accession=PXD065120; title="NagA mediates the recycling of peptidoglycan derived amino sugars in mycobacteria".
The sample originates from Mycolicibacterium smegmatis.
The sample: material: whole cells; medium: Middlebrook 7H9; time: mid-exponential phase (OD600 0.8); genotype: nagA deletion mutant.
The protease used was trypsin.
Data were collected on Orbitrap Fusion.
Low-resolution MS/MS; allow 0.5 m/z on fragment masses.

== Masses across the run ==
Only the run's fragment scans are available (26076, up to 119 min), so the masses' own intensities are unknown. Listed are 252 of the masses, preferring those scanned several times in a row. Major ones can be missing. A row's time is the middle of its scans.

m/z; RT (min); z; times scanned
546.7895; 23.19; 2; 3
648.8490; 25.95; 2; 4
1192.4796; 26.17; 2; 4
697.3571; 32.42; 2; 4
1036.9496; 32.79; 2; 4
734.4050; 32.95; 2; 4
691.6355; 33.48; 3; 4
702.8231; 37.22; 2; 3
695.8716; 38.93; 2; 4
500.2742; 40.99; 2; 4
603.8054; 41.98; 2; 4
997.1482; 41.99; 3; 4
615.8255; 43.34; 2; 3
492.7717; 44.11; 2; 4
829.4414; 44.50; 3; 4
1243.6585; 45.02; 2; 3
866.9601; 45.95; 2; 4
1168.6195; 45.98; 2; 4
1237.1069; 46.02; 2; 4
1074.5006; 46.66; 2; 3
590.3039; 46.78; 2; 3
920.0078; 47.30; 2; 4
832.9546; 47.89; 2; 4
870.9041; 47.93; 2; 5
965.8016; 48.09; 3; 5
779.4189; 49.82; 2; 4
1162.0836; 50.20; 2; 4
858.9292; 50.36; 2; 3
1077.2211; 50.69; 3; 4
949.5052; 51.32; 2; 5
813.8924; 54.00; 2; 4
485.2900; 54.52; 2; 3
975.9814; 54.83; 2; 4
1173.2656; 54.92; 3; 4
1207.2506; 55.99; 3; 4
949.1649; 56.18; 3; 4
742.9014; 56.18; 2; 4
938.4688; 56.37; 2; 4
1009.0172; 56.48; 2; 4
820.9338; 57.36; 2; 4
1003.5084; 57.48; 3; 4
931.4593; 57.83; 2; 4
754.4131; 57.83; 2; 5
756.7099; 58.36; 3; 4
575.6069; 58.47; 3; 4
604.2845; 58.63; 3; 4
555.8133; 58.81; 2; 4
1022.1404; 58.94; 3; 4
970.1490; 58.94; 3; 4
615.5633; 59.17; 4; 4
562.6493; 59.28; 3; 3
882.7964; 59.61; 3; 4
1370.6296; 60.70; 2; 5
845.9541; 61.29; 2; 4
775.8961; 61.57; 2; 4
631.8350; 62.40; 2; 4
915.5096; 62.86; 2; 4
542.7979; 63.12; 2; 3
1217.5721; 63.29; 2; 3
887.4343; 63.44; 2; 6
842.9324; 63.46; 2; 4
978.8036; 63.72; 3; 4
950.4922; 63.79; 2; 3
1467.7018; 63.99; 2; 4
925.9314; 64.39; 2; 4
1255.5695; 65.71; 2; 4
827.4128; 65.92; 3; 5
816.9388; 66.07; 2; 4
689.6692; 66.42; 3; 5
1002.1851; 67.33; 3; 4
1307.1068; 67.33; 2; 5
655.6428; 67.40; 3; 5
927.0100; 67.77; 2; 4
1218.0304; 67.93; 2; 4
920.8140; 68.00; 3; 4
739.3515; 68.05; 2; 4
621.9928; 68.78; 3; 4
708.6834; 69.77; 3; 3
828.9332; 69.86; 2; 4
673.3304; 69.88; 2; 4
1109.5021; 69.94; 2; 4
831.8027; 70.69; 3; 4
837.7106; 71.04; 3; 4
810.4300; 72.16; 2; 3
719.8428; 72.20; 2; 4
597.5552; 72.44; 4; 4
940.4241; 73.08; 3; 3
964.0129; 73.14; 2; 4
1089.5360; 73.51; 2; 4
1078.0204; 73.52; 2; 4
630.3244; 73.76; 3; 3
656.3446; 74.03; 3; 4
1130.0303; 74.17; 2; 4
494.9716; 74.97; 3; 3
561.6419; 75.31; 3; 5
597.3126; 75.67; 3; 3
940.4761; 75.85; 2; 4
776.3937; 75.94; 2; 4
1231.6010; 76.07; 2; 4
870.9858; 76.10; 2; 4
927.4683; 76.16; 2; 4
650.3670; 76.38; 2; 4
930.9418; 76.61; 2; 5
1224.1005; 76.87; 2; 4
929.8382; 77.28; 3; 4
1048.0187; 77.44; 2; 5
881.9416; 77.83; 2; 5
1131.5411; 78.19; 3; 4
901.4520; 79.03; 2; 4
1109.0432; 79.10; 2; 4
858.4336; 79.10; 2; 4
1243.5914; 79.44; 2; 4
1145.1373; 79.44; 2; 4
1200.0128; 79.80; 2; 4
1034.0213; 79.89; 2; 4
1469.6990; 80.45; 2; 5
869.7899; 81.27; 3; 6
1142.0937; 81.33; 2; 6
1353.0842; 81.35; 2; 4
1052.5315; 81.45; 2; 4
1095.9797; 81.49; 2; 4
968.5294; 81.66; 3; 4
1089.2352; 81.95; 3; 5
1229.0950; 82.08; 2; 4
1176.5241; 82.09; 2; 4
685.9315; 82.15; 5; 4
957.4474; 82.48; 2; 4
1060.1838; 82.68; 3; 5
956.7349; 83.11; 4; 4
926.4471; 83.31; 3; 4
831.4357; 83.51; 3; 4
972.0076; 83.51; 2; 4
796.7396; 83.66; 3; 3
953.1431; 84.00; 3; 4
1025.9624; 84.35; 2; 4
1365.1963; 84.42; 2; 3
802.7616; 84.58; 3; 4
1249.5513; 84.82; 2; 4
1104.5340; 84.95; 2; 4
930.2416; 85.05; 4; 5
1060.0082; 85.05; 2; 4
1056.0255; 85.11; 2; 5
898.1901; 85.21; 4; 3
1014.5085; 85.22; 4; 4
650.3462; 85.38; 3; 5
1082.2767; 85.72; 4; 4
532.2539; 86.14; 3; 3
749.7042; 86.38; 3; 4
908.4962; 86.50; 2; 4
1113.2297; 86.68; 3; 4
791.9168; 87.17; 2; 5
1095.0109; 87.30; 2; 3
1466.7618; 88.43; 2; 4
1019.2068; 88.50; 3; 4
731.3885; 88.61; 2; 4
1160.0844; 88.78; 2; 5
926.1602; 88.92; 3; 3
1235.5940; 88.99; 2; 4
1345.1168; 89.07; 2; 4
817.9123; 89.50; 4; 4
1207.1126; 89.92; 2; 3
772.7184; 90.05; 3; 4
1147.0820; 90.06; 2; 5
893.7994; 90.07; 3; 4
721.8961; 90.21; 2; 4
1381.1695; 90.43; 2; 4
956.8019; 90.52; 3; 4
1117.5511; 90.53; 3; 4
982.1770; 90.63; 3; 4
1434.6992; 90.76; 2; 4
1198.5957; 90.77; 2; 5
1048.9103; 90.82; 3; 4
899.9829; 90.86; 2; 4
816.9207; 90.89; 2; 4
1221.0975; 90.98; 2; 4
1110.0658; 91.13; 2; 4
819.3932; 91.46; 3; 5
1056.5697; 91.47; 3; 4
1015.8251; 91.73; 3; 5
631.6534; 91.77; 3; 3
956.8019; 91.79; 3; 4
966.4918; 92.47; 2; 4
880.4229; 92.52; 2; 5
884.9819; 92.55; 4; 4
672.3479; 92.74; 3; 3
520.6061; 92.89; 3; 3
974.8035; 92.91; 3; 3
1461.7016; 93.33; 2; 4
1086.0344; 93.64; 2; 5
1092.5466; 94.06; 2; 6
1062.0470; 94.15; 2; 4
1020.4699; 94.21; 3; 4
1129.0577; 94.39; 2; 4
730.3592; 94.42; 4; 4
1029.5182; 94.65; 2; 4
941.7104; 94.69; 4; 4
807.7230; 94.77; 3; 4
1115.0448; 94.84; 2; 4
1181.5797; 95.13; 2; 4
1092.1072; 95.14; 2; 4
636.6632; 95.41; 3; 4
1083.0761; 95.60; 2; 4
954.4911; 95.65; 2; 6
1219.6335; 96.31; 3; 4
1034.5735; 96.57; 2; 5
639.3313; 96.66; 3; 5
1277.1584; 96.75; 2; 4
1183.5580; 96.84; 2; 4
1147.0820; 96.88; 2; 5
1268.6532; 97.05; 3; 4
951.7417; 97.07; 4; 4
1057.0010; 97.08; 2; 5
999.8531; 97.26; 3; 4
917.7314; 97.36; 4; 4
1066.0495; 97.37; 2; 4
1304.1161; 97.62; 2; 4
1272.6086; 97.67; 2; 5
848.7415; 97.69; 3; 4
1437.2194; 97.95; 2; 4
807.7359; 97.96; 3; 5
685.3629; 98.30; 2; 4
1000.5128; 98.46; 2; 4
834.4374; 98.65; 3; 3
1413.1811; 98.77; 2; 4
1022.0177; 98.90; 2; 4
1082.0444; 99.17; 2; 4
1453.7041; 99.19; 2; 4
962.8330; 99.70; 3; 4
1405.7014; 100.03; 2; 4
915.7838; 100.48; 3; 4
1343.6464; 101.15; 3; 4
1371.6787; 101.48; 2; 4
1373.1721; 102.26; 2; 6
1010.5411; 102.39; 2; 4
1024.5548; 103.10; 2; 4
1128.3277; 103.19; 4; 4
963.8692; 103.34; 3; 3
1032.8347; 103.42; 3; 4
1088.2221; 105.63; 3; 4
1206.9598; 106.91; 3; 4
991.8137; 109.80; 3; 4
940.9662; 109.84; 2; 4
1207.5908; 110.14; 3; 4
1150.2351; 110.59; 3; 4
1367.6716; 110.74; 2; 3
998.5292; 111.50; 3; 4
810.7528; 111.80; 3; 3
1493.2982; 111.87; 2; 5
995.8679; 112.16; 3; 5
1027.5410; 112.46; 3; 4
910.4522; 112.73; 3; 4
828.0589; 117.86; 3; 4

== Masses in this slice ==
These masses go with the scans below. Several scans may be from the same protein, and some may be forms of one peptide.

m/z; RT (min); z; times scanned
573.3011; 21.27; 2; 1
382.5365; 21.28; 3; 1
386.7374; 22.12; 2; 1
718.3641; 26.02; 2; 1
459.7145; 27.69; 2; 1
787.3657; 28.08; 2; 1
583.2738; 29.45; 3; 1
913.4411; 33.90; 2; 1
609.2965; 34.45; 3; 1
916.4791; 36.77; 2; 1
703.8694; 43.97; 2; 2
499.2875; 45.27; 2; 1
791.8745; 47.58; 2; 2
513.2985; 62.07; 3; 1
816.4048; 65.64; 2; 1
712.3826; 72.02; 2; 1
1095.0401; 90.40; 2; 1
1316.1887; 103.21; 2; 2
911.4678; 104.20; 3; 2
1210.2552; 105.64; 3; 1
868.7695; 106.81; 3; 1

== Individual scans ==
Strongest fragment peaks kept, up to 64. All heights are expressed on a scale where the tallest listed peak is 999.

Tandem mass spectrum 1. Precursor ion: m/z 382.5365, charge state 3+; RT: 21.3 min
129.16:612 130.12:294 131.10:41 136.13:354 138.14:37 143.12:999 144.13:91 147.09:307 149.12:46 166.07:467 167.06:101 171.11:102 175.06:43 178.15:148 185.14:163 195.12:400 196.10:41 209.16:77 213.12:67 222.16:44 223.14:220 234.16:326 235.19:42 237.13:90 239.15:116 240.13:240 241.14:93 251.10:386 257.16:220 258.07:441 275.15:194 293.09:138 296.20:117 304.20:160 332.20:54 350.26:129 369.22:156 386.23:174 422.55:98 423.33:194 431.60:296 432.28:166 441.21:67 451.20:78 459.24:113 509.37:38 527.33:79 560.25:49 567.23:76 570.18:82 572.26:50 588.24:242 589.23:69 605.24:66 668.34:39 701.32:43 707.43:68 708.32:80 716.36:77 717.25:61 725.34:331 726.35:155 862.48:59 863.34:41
Peak identities:
147.09,y1
275.15,y2
138.14,y2++
567.23,y4
668.34,y5
725.34,y6
862.48,y7
431.60,y7++
171.11,b2
240.13,b5++
129.16,y1-H2O
257.16,y2-H2O
386.23,y3-H2O
708.32,y6-NH3
143.12,a2
136.13,imm Y
726.35,y6 isotope
863.34,y7 isotope
Putative IDs:
1. AVIHGTYEQK (prob. 0.99)
Source protein: Phospholipid-binding protein, PBP family (MSMEG_4199, A0QZZ0)

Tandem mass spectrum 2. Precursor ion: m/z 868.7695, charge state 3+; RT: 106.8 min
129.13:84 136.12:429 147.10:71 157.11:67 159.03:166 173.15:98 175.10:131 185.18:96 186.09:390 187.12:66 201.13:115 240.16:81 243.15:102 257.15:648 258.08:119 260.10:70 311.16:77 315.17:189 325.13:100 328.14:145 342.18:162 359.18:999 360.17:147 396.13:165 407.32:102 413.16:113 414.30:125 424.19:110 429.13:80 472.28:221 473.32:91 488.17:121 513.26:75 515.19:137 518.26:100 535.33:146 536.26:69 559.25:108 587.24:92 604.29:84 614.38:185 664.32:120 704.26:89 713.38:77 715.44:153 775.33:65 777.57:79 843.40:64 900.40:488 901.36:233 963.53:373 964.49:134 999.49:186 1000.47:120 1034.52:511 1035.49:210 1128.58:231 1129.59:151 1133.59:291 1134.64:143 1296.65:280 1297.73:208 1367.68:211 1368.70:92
Peak identities:
175.10,y1
359.18,y3
472.28,y4
715.44,y6
843.40,y7
900.40,y8
999.49,y9
1128.58,y10
201.13,b2
515.19,b4
614.38,b5
713.38,b6
157.11,y1-H2O
342.18,y3-NH3
173.15,a2
136.12,imm Y
159.03,imm W
360.17,y3 isotope
473.32,y4 isotope
901.36,y8 isotope
1000.47,y9 isotope
1129.59,y10 isotope
Putative IDs:
1. TVWQVVSDGLDYIEVGQNEIPSR (prob. 0.99)
Source protein: Energy-dependent translational throttle protein EttA (ettA, I7FI28)

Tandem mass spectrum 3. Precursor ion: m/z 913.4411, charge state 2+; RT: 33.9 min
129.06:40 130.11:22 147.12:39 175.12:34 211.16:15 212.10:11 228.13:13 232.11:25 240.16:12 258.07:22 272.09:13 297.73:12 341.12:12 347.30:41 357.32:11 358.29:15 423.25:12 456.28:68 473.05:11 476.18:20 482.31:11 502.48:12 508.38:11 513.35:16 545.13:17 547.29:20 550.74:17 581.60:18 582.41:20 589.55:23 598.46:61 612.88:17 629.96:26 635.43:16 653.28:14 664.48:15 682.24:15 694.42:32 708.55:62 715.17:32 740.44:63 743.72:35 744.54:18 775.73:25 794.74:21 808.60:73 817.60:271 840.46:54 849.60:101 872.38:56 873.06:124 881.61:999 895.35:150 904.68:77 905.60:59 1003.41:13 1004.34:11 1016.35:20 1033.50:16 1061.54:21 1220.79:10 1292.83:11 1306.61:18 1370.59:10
Peak identities:
147.12,y1
347.30,y3
476.18,y4
547.29,y5
743.72,y12++
456.28,b4
740.44,b12++
840.46,b14++
129.06,y1-H2O
Putative IDs:
1. ARLDRYEEM(ox)VAEAEK (prob. 0.99)
Source protein: Energy-dependent translational throttle protein EttA (ettA, I7FI28)

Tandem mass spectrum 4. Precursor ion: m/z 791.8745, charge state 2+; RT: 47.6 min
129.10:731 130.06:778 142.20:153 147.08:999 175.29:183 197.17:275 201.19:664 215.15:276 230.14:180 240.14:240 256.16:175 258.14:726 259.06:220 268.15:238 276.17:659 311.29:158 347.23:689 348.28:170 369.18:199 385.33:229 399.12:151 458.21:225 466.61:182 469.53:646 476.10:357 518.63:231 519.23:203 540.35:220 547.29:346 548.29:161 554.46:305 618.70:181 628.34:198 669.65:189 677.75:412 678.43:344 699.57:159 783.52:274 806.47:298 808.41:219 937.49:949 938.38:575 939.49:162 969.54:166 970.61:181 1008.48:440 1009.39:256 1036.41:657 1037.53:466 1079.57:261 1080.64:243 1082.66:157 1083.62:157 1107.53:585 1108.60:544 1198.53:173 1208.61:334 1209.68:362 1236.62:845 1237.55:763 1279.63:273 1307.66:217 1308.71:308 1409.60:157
Against scan 3, this peptide measures about 243.13 Da lighter. The peaks in common include scan 3's y1, y3, y4 and y5.
Peak identities:
147.08,y1
276.17,y2
347.23,y3
476.10,y4
547.29,y5
1198.53,y10
677.75,y11++
385.33,b3
548.29,b4
806.47,b6
937.49,b7
1036.41,b8
1107.53,b9
554.46,b9++
1236.62,b10
1307.66,b11
129.10,y1-H2O
258.14,y2-H2O
458.21,y4-H2O
628.34,y6-H2O
201.19,a2
1079.57,a9
1279.63,a11
938.38,b7 isotope
1037.53,b8 isotope
1237.55,b10 isotope
Putative IDs:
1. LDRYEEMVAEAEK (prob. 0.99)
Source protein: Energy-dependent translational throttle protein EttA (ettA, I7FI28)

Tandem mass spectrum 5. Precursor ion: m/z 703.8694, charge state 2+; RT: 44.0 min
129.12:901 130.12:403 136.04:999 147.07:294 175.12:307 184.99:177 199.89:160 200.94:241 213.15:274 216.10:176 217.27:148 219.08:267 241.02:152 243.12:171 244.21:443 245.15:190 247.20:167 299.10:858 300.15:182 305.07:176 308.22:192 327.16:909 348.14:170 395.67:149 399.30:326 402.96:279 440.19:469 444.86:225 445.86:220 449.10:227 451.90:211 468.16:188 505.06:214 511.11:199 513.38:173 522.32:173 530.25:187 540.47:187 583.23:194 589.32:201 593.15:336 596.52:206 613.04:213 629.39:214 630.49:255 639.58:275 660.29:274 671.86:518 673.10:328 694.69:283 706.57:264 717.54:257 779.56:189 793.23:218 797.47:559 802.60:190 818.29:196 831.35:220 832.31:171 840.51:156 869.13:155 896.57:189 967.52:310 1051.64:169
Peak identities:
147.07,y1
589.32,y5
660.29,y6
797.47,y7
399.30,y7++
896.57,y8
967.52,y9
327.16,b2
440.19,b3
511.11,b4
818.29,b7
129.12,y1-H2O
299.10,a2
Putative IDs:
1. YYIAVHAVDVEK (prob. 0.99)
Source protein: Phospholipid-binding protein, PBP family (MSMEG_4199, A0QZZ0)

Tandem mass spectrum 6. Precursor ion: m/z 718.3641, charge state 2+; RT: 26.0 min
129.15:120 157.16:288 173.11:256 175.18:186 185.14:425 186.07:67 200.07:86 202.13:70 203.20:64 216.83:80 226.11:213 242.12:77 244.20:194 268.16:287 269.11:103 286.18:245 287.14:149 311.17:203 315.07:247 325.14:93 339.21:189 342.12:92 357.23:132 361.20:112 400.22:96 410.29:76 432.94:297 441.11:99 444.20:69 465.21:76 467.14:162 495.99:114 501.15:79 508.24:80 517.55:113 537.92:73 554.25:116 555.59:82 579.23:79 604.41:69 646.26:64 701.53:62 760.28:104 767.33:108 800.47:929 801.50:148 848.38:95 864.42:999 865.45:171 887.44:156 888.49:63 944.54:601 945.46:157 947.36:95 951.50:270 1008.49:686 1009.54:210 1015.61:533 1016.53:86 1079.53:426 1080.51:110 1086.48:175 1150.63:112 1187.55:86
Peak identities:
175.18,y1
361.20,y3
508.24,y4
579.23,y5
767.33,y7
864.42,y8
432.94,y8++
951.50,y9
1008.49,y10
1079.53,y11
1150.63,y12
185.14,b2
286.18,b3
357.23,b4
268.16,b3-H2O
339.21,b4-H2O
410.29,b5-H2O
554.25,b7-H2O
400.22,a5
157.16,a2 or y1-H2O
865.45,y8 isotope
1009.54,y10 isotope
1080.51,y11 isotope
Putative IDs:
1. LATAAGSPSTAM(ox)SVR (prob. 0.99)
Source protein: Inosine-uridine nucleoside hydrolase, IunH (iunH, I7FYH7)

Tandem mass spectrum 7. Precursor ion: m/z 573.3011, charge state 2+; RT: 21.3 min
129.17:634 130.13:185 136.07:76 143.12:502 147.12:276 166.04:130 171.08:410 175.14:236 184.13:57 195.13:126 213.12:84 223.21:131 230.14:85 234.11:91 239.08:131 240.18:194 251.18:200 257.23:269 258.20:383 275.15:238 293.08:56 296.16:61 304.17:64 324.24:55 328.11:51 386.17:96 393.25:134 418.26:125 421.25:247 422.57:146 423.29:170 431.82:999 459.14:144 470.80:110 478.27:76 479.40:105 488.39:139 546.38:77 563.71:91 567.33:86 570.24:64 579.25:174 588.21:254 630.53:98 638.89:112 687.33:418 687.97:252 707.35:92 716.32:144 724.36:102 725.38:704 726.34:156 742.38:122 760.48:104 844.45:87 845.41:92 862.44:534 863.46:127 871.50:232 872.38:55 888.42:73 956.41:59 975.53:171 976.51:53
Same neutral mass as scan 1, in a different charge state and at about the same time. The peaks in common include that scan's b2, y1, y2, y4, y6, y7 and y7++.
Peak identities:
147.12,y1
275.15,y2
567.33,y4
725.38,y6
862.44,y7
431.82,y7++
975.53,y8
488.39,y8++
171.08,b2
421.25,b4
478.27,b5
579.25,b6
742.38,b7
871.50,b8
129.17,y1-H2O
257.23,y2-H2O
386.17,y3-H2O
707.35,y6-H2O
844.45,y7-H2O
845.41,y7-NH3
724.36,b7-H2O
143.12,a2
393.25,a4
136.07,imm Y
726.34,y6 isotope
863.46,y7 isotope
872.38,b8 isotope
976.51,y8 isotope
Putative IDs:
1. AVIHGTYEQK (prob. 0.99)
Source protein: Phospholipid-binding protein, PBP family (MSMEG_4199, A0QZZ0)

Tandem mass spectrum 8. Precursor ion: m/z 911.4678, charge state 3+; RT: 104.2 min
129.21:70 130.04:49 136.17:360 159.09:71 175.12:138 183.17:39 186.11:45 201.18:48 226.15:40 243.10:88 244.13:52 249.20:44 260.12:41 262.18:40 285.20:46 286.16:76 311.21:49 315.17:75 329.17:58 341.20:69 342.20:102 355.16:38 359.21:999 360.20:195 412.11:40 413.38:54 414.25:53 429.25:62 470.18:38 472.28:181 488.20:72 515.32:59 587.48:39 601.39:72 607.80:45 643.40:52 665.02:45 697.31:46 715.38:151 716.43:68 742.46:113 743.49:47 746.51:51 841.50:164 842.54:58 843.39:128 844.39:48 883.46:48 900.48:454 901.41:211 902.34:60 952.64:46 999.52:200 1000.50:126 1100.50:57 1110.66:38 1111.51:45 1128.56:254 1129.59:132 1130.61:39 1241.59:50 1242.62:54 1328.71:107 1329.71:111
Relative to scan 2, this peptide measures about 128.09 Da heavier. Shared peaks include that scan's y1, y3, y4, y6, y7, y8, y9 and y10. Shifted by that mass: that scan's b2 to 329.17 (b3 here), b4 to 643.40 (b5 here), b5 to 742.46 (b6 here), b6 to 841.50 (b7 here).
Peak identities:
175.12,y1
262.18,y2
359.21,y3
472.28,y4
601.39,y5
715.38,y6
843.39,y7
900.48,y8
999.52,y9
1128.56,y10
1241.59,y11
329.17,b3
515.32,b4
643.40,b5
742.46,b6
841.50,b7
1328.71,b12
665.02,b12++
746.51,b13++
341.20,y3-H2O
342.20,y3-NH3
697.31,y6-H2O
883.46,y8-NH3
1110.66,y10-H2O
1111.51,y10-NH3
311.21,b3-H2O
136.17,imm Y
159.09,imm W
360.20,y3 isotope
716.43,y6 isotope
743.49,b6 isotope
842.54,b7 isotope
844.39,y7 isotope
901.41,y8 isotope
1000.50,y9 isotope
1129.59,y10 isotope
1329.71,b12 isotope
Putative IDs:
1. KTVWQVVSDGLDYIEVGQNEIPSR (prob. 0.99)
Source protein: Energy-dependent translational throttle protein EttA (ettA, I7FI28)

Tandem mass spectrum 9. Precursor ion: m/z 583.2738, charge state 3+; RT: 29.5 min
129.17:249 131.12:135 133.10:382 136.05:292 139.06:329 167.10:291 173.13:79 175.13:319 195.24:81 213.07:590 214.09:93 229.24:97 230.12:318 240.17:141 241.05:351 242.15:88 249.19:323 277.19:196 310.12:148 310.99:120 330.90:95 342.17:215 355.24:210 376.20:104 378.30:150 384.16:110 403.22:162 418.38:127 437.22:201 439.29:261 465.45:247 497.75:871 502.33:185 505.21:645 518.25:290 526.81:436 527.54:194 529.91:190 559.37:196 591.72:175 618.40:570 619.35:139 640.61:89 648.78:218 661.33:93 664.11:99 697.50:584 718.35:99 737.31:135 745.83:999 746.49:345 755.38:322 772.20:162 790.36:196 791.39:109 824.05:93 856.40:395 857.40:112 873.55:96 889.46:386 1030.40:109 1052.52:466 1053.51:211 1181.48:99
Peak identities:
175.13,y1
505.21,y5
618.40,y6
755.38,y7
378.30,y7++
856.40,y8
1052.52,y10
526.81,y10++
1181.48,y11
591.72,y11++
648.78,y12++
697.50,y13++
465.45,y13+++
745.83,y14++
355.24,b3
240.17,b2-H2O
133.10,a1
230.12,a2
619.35,y6 isotope
857.40,y8 isotope
1053.51,y10 isotope
Putative IDs:
1. C(cam)PPPDEPVTHLSGGER (prob. 0.99)
Source protein: Energy-dependent translational throttle protein EttA (ettA, I7FI28)

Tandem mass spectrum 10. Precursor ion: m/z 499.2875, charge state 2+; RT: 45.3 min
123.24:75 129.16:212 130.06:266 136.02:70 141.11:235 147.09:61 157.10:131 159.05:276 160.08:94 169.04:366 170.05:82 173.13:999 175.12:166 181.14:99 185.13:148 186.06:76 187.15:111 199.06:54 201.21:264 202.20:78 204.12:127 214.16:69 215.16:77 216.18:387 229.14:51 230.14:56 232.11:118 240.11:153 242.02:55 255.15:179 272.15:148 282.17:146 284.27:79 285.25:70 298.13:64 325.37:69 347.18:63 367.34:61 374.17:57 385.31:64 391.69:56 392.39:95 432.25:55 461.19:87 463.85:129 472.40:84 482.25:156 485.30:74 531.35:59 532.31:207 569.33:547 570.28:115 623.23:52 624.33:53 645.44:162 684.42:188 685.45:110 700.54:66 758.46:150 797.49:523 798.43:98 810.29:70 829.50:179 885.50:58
Peak identities:
175.12,y1
272.15,y2
385.31,y3
482.25,y4
569.33,y5
684.42,y6
797.49,y7
201.21,b2
157.10,y1-H2O
255.15,y2-NH3
367.34,y3-H2O
173.13,a2
570.28,y5 isotope
685.45,y6 isotope
798.43,y7 isotope
Putative IDs:
1. TVLDSPIPR (prob. 0.99)
Source protein: Glyoxalase/bleomycin resistance protein/dioxygenase (MSMEI_2868, I7G0X9)

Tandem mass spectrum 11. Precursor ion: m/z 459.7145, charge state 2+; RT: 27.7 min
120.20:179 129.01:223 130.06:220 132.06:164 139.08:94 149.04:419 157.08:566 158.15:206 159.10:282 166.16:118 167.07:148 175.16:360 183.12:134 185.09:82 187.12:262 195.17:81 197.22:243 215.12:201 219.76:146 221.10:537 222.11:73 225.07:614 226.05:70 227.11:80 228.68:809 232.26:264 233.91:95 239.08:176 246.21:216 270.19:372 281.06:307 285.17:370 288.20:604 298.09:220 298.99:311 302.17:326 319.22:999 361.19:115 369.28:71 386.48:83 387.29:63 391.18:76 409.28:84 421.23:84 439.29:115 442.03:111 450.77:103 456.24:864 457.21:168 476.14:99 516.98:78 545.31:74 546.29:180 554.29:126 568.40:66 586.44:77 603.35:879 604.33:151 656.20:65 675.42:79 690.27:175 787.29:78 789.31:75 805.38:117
Peak identities:
175.16,y1
232.26,y2
319.22,y3
456.24,y4
228.68,y4++
603.35,y5
789.31,y6
157.08,y1-H2O
215.12,y2-NH3
439.29,y4-NH3
586.44,y5-NH3
298.09,b2-H2O
288.20,a2
302.17,y5++ or y3-NH3
450.77,prec-H2O++
120.20,imm F
159.10,imm W
457.21,y4 isotope
604.33,y5 isotope
Putative IDs:
1. EWFHSGR (prob. 0.99)
Source protein: Porin MspA (mspA, A0QR29) (or a close relative)

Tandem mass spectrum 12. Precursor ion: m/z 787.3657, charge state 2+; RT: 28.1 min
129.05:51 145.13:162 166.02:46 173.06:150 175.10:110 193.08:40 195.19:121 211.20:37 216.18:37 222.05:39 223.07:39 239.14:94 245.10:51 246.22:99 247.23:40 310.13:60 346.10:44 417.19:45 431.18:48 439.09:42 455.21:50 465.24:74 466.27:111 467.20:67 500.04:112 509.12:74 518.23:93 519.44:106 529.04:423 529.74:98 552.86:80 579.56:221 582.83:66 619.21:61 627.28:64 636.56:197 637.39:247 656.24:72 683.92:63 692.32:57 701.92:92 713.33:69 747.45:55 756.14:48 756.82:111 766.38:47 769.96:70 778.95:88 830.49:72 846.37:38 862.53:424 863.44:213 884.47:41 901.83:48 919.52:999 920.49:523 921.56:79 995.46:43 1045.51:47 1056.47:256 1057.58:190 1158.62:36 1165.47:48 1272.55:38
Peak identities:
175.10,y1
246.22,y2
466.27,y4
636.56,y6
862.53,y8
919.52,y9
1056.47,y10
529.04,y10++
1272.55,y12
173.06,b2
417.19,b4
518.23,b5
995.46,b10
1165.47,b12
747.45,y7-H2O
500.04,b5-H2O
637.39,b6-H2O
145.13,a2
627.28,a6
579.56,y5 or y11++
863.44,y8 isotope
920.49,y9 isotope
1057.58,y10 isotope
Putative IDs:
1. TAEDTHGPEGLGYAR (prob. 0.99)
Source protein: Inosine-uridine nucleoside hydrolase, IunH (iunH, I7FYH7)

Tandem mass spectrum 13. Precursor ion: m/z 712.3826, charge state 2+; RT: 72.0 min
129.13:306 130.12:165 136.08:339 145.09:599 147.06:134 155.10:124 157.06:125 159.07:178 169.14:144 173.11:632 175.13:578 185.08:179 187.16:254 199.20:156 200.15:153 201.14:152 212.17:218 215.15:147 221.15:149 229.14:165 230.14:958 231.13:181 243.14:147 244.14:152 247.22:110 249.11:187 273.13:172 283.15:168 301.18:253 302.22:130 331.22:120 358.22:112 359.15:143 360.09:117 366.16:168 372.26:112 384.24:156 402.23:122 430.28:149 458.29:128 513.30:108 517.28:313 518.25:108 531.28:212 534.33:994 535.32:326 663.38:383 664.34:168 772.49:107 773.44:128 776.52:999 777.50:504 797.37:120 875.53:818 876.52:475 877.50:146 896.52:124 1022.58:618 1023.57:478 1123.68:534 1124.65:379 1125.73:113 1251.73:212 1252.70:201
Peak identities:
175.13,y1
534.33,y4
663.38,y5
776.52,y6
875.53,y7
1022.58,y8
1123.68,y9
1251.73,y11
173.11,b2
230.14,b3
301.18,b4
402.23,b5
157.06,y1-H2O
517.28,y4-NH3
155.10,b2-H2O
212.17,b3-H2O
283.15,b4-H2O
384.24,b5-H2O
531.28,b6-H2O
145.09,a2
273.13,a4
136.08,imm Y
518.25,y4-NH3 isotope
535.32,y4 isotope
664.34,y5 isotope
777.50,y6 isotope
876.52,y7 isotope
1023.57,y8 isotope
1124.65,y9 isotope
1252.70,y11 isotope
Putative IDs:
1. TAGATFVIEPYVR (prob. 0.99)
Source protein: Glyoxalase/bleomycin resistance protein/dioxygenase (MSMEI_2868, I7G0X9)

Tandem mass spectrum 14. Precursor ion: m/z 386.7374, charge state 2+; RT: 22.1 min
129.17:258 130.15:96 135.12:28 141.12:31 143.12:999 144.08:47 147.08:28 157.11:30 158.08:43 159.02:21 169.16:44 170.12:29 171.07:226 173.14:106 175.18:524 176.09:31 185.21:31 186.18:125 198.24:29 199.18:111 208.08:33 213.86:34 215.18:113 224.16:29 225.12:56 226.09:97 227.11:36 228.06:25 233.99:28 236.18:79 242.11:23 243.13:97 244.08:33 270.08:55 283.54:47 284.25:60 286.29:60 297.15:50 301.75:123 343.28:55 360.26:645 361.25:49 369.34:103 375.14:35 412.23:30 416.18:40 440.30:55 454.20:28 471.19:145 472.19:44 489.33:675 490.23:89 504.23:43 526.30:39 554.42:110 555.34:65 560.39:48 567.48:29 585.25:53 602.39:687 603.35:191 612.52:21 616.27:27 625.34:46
Peak identities:
175.18,y1
360.26,y3
489.33,y4
602.39,y5
301.75,y5++
171.07,b2
284.25,b3
157.11,y1-H2O
158.08,y1-NH3
343.28,y3-NH3
143.12,a2
361.25,y3 isotope
490.23,y4 isotope
603.35,y5 isotope
Putative IDs:
1. GLLEGKR (prob. 0.95)
Source protein: Enoyl-[acyl-carrier-protein] reductase [NADH] (inhA, P42829)

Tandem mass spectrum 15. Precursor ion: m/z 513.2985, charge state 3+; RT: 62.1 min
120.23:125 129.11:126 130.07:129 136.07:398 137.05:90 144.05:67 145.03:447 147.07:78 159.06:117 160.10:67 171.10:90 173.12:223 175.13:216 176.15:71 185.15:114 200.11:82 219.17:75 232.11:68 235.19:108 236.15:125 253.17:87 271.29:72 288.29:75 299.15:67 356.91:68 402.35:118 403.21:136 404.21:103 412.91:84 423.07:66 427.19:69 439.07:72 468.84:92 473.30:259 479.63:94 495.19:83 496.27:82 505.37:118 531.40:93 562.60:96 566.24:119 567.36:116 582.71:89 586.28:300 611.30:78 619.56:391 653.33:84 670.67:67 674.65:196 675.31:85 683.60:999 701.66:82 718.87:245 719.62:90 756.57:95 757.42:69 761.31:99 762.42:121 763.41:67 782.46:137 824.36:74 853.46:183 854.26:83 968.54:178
Peak identities:
175.13,y1
288.29,y2
402.35,y3
473.30,y4
586.28,y5
756.57,y7
968.54,y9
619.56,y11++
683.60,y12++
718.87,y13++
173.12,b2
782.46,b7
853.46,b8
271.29,y2-NH3
145.03,a2
854.26,b8 isotope
Putative IDs:
1. TAQLRPDAVLANLR (prob. 0.99)
Source protein: Medium/long-chain-fatty-acid--[acyl-carrier-protein] ligase MbtM (mbtM, A0QUA1)

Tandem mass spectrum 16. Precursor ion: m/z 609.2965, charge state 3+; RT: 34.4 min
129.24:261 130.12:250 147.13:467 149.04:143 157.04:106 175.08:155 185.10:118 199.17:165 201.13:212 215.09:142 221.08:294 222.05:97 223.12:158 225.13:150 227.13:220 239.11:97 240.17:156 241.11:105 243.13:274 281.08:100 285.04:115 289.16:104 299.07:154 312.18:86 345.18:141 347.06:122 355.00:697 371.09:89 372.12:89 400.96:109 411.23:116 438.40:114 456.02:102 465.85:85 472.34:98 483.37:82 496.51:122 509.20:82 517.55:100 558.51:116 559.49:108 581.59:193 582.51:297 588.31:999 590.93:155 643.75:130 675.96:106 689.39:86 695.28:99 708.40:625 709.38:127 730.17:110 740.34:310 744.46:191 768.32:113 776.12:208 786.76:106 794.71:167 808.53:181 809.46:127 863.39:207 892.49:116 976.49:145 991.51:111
The same neutral mass as scan 3, in a different charge state. The peaks in common include scan 3's b12++, y1 and y3.
Peak identities:
147.13,y1
347.06,y3
590.93,b9++
675.96,b11++
740.34,b12++
776.12,b13++
Putative IDs:
1. ARLDRYEEM(ox)VAEAEK (prob. 0.98)
Source protein: Energy-dependent translational throttle protein EttA (ettA, I7FI28)

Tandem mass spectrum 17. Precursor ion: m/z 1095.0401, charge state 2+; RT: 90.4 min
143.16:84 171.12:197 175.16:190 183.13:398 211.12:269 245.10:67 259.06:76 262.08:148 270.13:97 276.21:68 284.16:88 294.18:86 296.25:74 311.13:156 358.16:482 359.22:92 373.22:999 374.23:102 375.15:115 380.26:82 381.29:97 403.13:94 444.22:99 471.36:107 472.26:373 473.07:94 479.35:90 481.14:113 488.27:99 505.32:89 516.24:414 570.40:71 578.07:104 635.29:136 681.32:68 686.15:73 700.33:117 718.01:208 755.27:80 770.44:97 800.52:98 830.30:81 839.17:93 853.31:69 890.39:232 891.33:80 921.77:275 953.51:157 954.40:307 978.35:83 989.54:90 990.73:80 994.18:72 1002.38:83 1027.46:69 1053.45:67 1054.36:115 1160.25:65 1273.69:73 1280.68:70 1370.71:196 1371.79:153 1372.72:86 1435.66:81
Peak identities:
175.16,y1
276.21,y2
373.22,y3
488.27,y4
635.29,y5
954.40,y8
1053.45,y9
1280.68,y12
718.01,y14++
953.51,y18++
171.12,b2
284.16,b3
381.29,b4
755.27,b7
259.06,y2-NH3
143.16,a2
374.23,y3 isotope
Putative IDs:
1. AVLPIM(ox)NPGGGIVGM(ox)DFDPTR (prob. 0.99)
Source protein: Enoyl-[acyl-carrier-protein] reductase [NADH] (inhA, P42829)

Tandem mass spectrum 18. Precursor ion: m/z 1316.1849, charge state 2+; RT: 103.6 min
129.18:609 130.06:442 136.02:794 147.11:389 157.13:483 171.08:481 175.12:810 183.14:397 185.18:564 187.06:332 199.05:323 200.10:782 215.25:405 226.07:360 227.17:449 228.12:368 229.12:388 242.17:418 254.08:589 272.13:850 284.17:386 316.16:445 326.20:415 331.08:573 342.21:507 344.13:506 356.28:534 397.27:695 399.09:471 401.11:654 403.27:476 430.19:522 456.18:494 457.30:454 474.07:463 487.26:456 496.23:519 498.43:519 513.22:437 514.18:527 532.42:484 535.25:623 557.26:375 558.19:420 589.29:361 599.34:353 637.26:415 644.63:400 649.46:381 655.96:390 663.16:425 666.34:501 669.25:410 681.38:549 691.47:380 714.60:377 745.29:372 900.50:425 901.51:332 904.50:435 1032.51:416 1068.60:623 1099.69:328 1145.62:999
Peak identities:
175.12,y1
272.13,y2
430.19,y4
904.50,y10
1032.51,y11
1145.62,y12
403.27,b4
157.13,y1-H2O
171.08,b2-H2O
Putative IDs:
1. STTLELGAPLGEFAVLQGTAGSTGTPR (prob. 0.90)
Source protein: Medium/long-chain-fatty-acid--[acyl-carrier-protein] ligase MbtM (mbtM, A0QUA1)

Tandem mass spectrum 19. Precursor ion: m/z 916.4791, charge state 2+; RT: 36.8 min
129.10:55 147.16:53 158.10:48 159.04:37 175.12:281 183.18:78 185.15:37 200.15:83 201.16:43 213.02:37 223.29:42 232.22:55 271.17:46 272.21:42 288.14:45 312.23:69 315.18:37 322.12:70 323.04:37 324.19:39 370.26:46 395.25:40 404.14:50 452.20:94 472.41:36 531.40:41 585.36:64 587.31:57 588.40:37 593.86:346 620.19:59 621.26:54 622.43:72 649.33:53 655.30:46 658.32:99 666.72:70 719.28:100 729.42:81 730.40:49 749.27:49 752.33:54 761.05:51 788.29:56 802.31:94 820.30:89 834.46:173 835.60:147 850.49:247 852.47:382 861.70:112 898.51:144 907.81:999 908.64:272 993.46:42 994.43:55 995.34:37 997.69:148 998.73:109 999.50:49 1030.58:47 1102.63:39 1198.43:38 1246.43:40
Peak identities:
175.12,y1
288.14,y2
1030.58,y9
593.86,y10++
852.47,y15++
531.40,b5
802.31,b7
158.10,y1-NH3
271.17,y2-NH3
370.26,y3-NH3
898.51,y8-NH3
312.23,b3-NH3
200.15,a2
907.81,prec-H2O++
Putative IDs:
1. QVTTTDRDESQALVLR (prob. 0.99)
Source protein: ThiF family protein (MSMEG_2198, A0QUG4)

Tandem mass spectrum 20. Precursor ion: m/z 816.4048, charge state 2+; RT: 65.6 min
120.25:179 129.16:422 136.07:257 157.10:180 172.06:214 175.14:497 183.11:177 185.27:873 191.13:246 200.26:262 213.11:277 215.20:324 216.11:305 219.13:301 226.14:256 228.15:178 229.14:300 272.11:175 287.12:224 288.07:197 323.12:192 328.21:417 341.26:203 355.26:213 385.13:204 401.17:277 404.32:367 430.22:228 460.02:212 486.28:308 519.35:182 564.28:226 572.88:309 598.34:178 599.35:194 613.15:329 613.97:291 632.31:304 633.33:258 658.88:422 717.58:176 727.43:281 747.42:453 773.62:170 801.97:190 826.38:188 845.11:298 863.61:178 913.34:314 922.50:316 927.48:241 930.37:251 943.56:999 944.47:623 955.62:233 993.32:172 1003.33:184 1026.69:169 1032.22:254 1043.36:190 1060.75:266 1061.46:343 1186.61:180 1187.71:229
Peak identities:
175.14,y1
404.32,y4
519.35,y5
632.31,y6
747.42,y7
943.56,y9
1186.61,y12
219.13,b2
157.10,y1-H2O
228.15,y2-H2O
229.14,y2-NH3
486.28,b5-NH3
191.13,a2
944.47,y9 isotope
Putative IDs:
1. FALNGGEPVDIDGTAR (prob. 0.99)
Source protein: Medium/long-chain-fatty-acid--[acyl-carrier-protein] ligase MbtM (mbtM, A0QUA1)

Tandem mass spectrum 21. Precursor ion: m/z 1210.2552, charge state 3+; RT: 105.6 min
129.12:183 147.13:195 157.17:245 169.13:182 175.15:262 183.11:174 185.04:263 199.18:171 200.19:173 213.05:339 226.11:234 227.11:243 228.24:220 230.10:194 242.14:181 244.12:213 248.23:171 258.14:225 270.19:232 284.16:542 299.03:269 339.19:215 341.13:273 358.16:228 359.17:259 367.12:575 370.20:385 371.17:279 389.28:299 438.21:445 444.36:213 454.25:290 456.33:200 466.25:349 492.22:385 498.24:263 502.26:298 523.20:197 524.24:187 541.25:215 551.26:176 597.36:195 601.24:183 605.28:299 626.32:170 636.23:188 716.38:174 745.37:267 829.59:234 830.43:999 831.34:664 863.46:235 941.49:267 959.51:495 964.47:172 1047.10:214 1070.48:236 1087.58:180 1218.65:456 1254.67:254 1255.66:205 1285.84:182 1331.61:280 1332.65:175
Peak identities:
147.13,y1
248.23,y2
492.22,y4
605.28,y5
367.12,y6++
830.43,y7
959.51,y8
1087.58,y9
1218.65,y10
1331.61,y11
389.28,b4
502.26,b5
745.37,b7
1070.48,b10
964.47,b19++
129.12,y1-H2O
359.17,y3-H2O
716.38,y6-NH3
941.49,y8-H2O
831.34,y7 isotope
1332.65,y11 isotope
Putative IDs:
1. IM(ox)AGLDQPNNGDAFLAPDATVGILMQEPQLDETK (prob. 0.90)
Source protein: Energy-dependent translational throttle protein EttA (ettA, I7FI28)

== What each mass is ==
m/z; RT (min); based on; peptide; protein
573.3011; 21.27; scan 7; AVIHGTYEQK; Phospholipid-binding protein, PBP family (A0QZZ0)
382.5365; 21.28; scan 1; AVIHGTYEQK; Phospholipid-binding protein, PBP family (A0QZZ0)
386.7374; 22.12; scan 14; GLLEGKR; inhA
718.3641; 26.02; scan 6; LATAAGSPSTAM(ox)SVR; iunH
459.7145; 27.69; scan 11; EWFHSGR; mspA (or a close relative)
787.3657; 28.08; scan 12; TAEDTHGPEGLGYAR; iunH
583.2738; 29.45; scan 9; C(cam)PPPDEPVTHLSGGER; ettA
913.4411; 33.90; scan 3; ARLDRYEEM(ox)VAEAEK; ettA
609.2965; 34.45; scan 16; ARLDRYEEM(ox)VAEAEK; ettA
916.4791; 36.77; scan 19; QVTTTDRDESQALVLR; ThiF family protein (A0QUG4)
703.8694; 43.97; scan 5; YYIAVHAVDVEK; Phospholipid-binding protein, PBP family (A0QZZ0)
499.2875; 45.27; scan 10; TVLDSPIPR; Glyoxalase/bleomycin resistance protein/dioxygenase (I7G0X9)
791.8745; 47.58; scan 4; LDRYEEMVAEAEK; ettA
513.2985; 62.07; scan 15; TAQLRPDAVLANLR; mbtM
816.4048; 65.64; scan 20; FALNGGEPVDIDGTAR; mbtM
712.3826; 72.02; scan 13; TAGATFVIEPYVR; Glyoxalase/bleomycin resistance protein/dioxygenase (I7G0X9)
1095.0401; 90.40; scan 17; AVLPIM(ox)NPGGGIVGM(ox)DFDPTR; inhA
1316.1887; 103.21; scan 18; STTLELGAPLGEFAVLQGTAGSTGTPR; mbtM
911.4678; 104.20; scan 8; KTVWQVVSDGLDYIEVGQNEIPSR; ettA
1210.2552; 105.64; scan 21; IM(ox)AGLDQPNNGDAFLAPDATVGILMQEPQLDETK; ettA
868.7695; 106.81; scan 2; TVWQVVSDGLDYIEVGQNEIPSR; ettA

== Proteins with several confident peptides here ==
- Scans 1, 5 and 7: 2 peptides of Phospholipid-binding protein, PBP family (MSMEG_4199, A0QZZ0). These scans cover residues 129-140 and 164-173 of its 173 residues.
- Scans 2, 3, 4, 8, 9, 16 and 21: 6 peptides of Energy-dependent translational throttle protein EttA (ettA, I7FI28). These scans cover residues 50-83, 149-164, 285-299 and 399-422 of its 557 residues.
- Scans 6 and 12: 2 peptides of Inosine-uridine nucleoside hydrolase, IunH (iunH, I7FYH7). These scans cover residues 78-92 and 221-235 of its 353 residues.
- Scans 10 and 13: 2 peptides of Glyoxalase/bleomycin resistance protein/dioxygenase (MSMEI_2868, I7G0X9). These scans cover residues 2-10 and 96-108 of its 143 residues.
- Scans 14 and 17: 2 peptides of Enoyl-[acyl-carrier-protein] reductase [NADH] (inhA, P42829). These scans cover residues 3-9 and 133-153 of its 269 residues.
- Scans 15, 18 and 20: 3 peptides of Medium/long-chain-fatty-acid--[acyl-carrier-protein] ligase MbtM (mbtM, A0QUA1). These scans cover residues 142-182 and 275-290 of its 526 residues.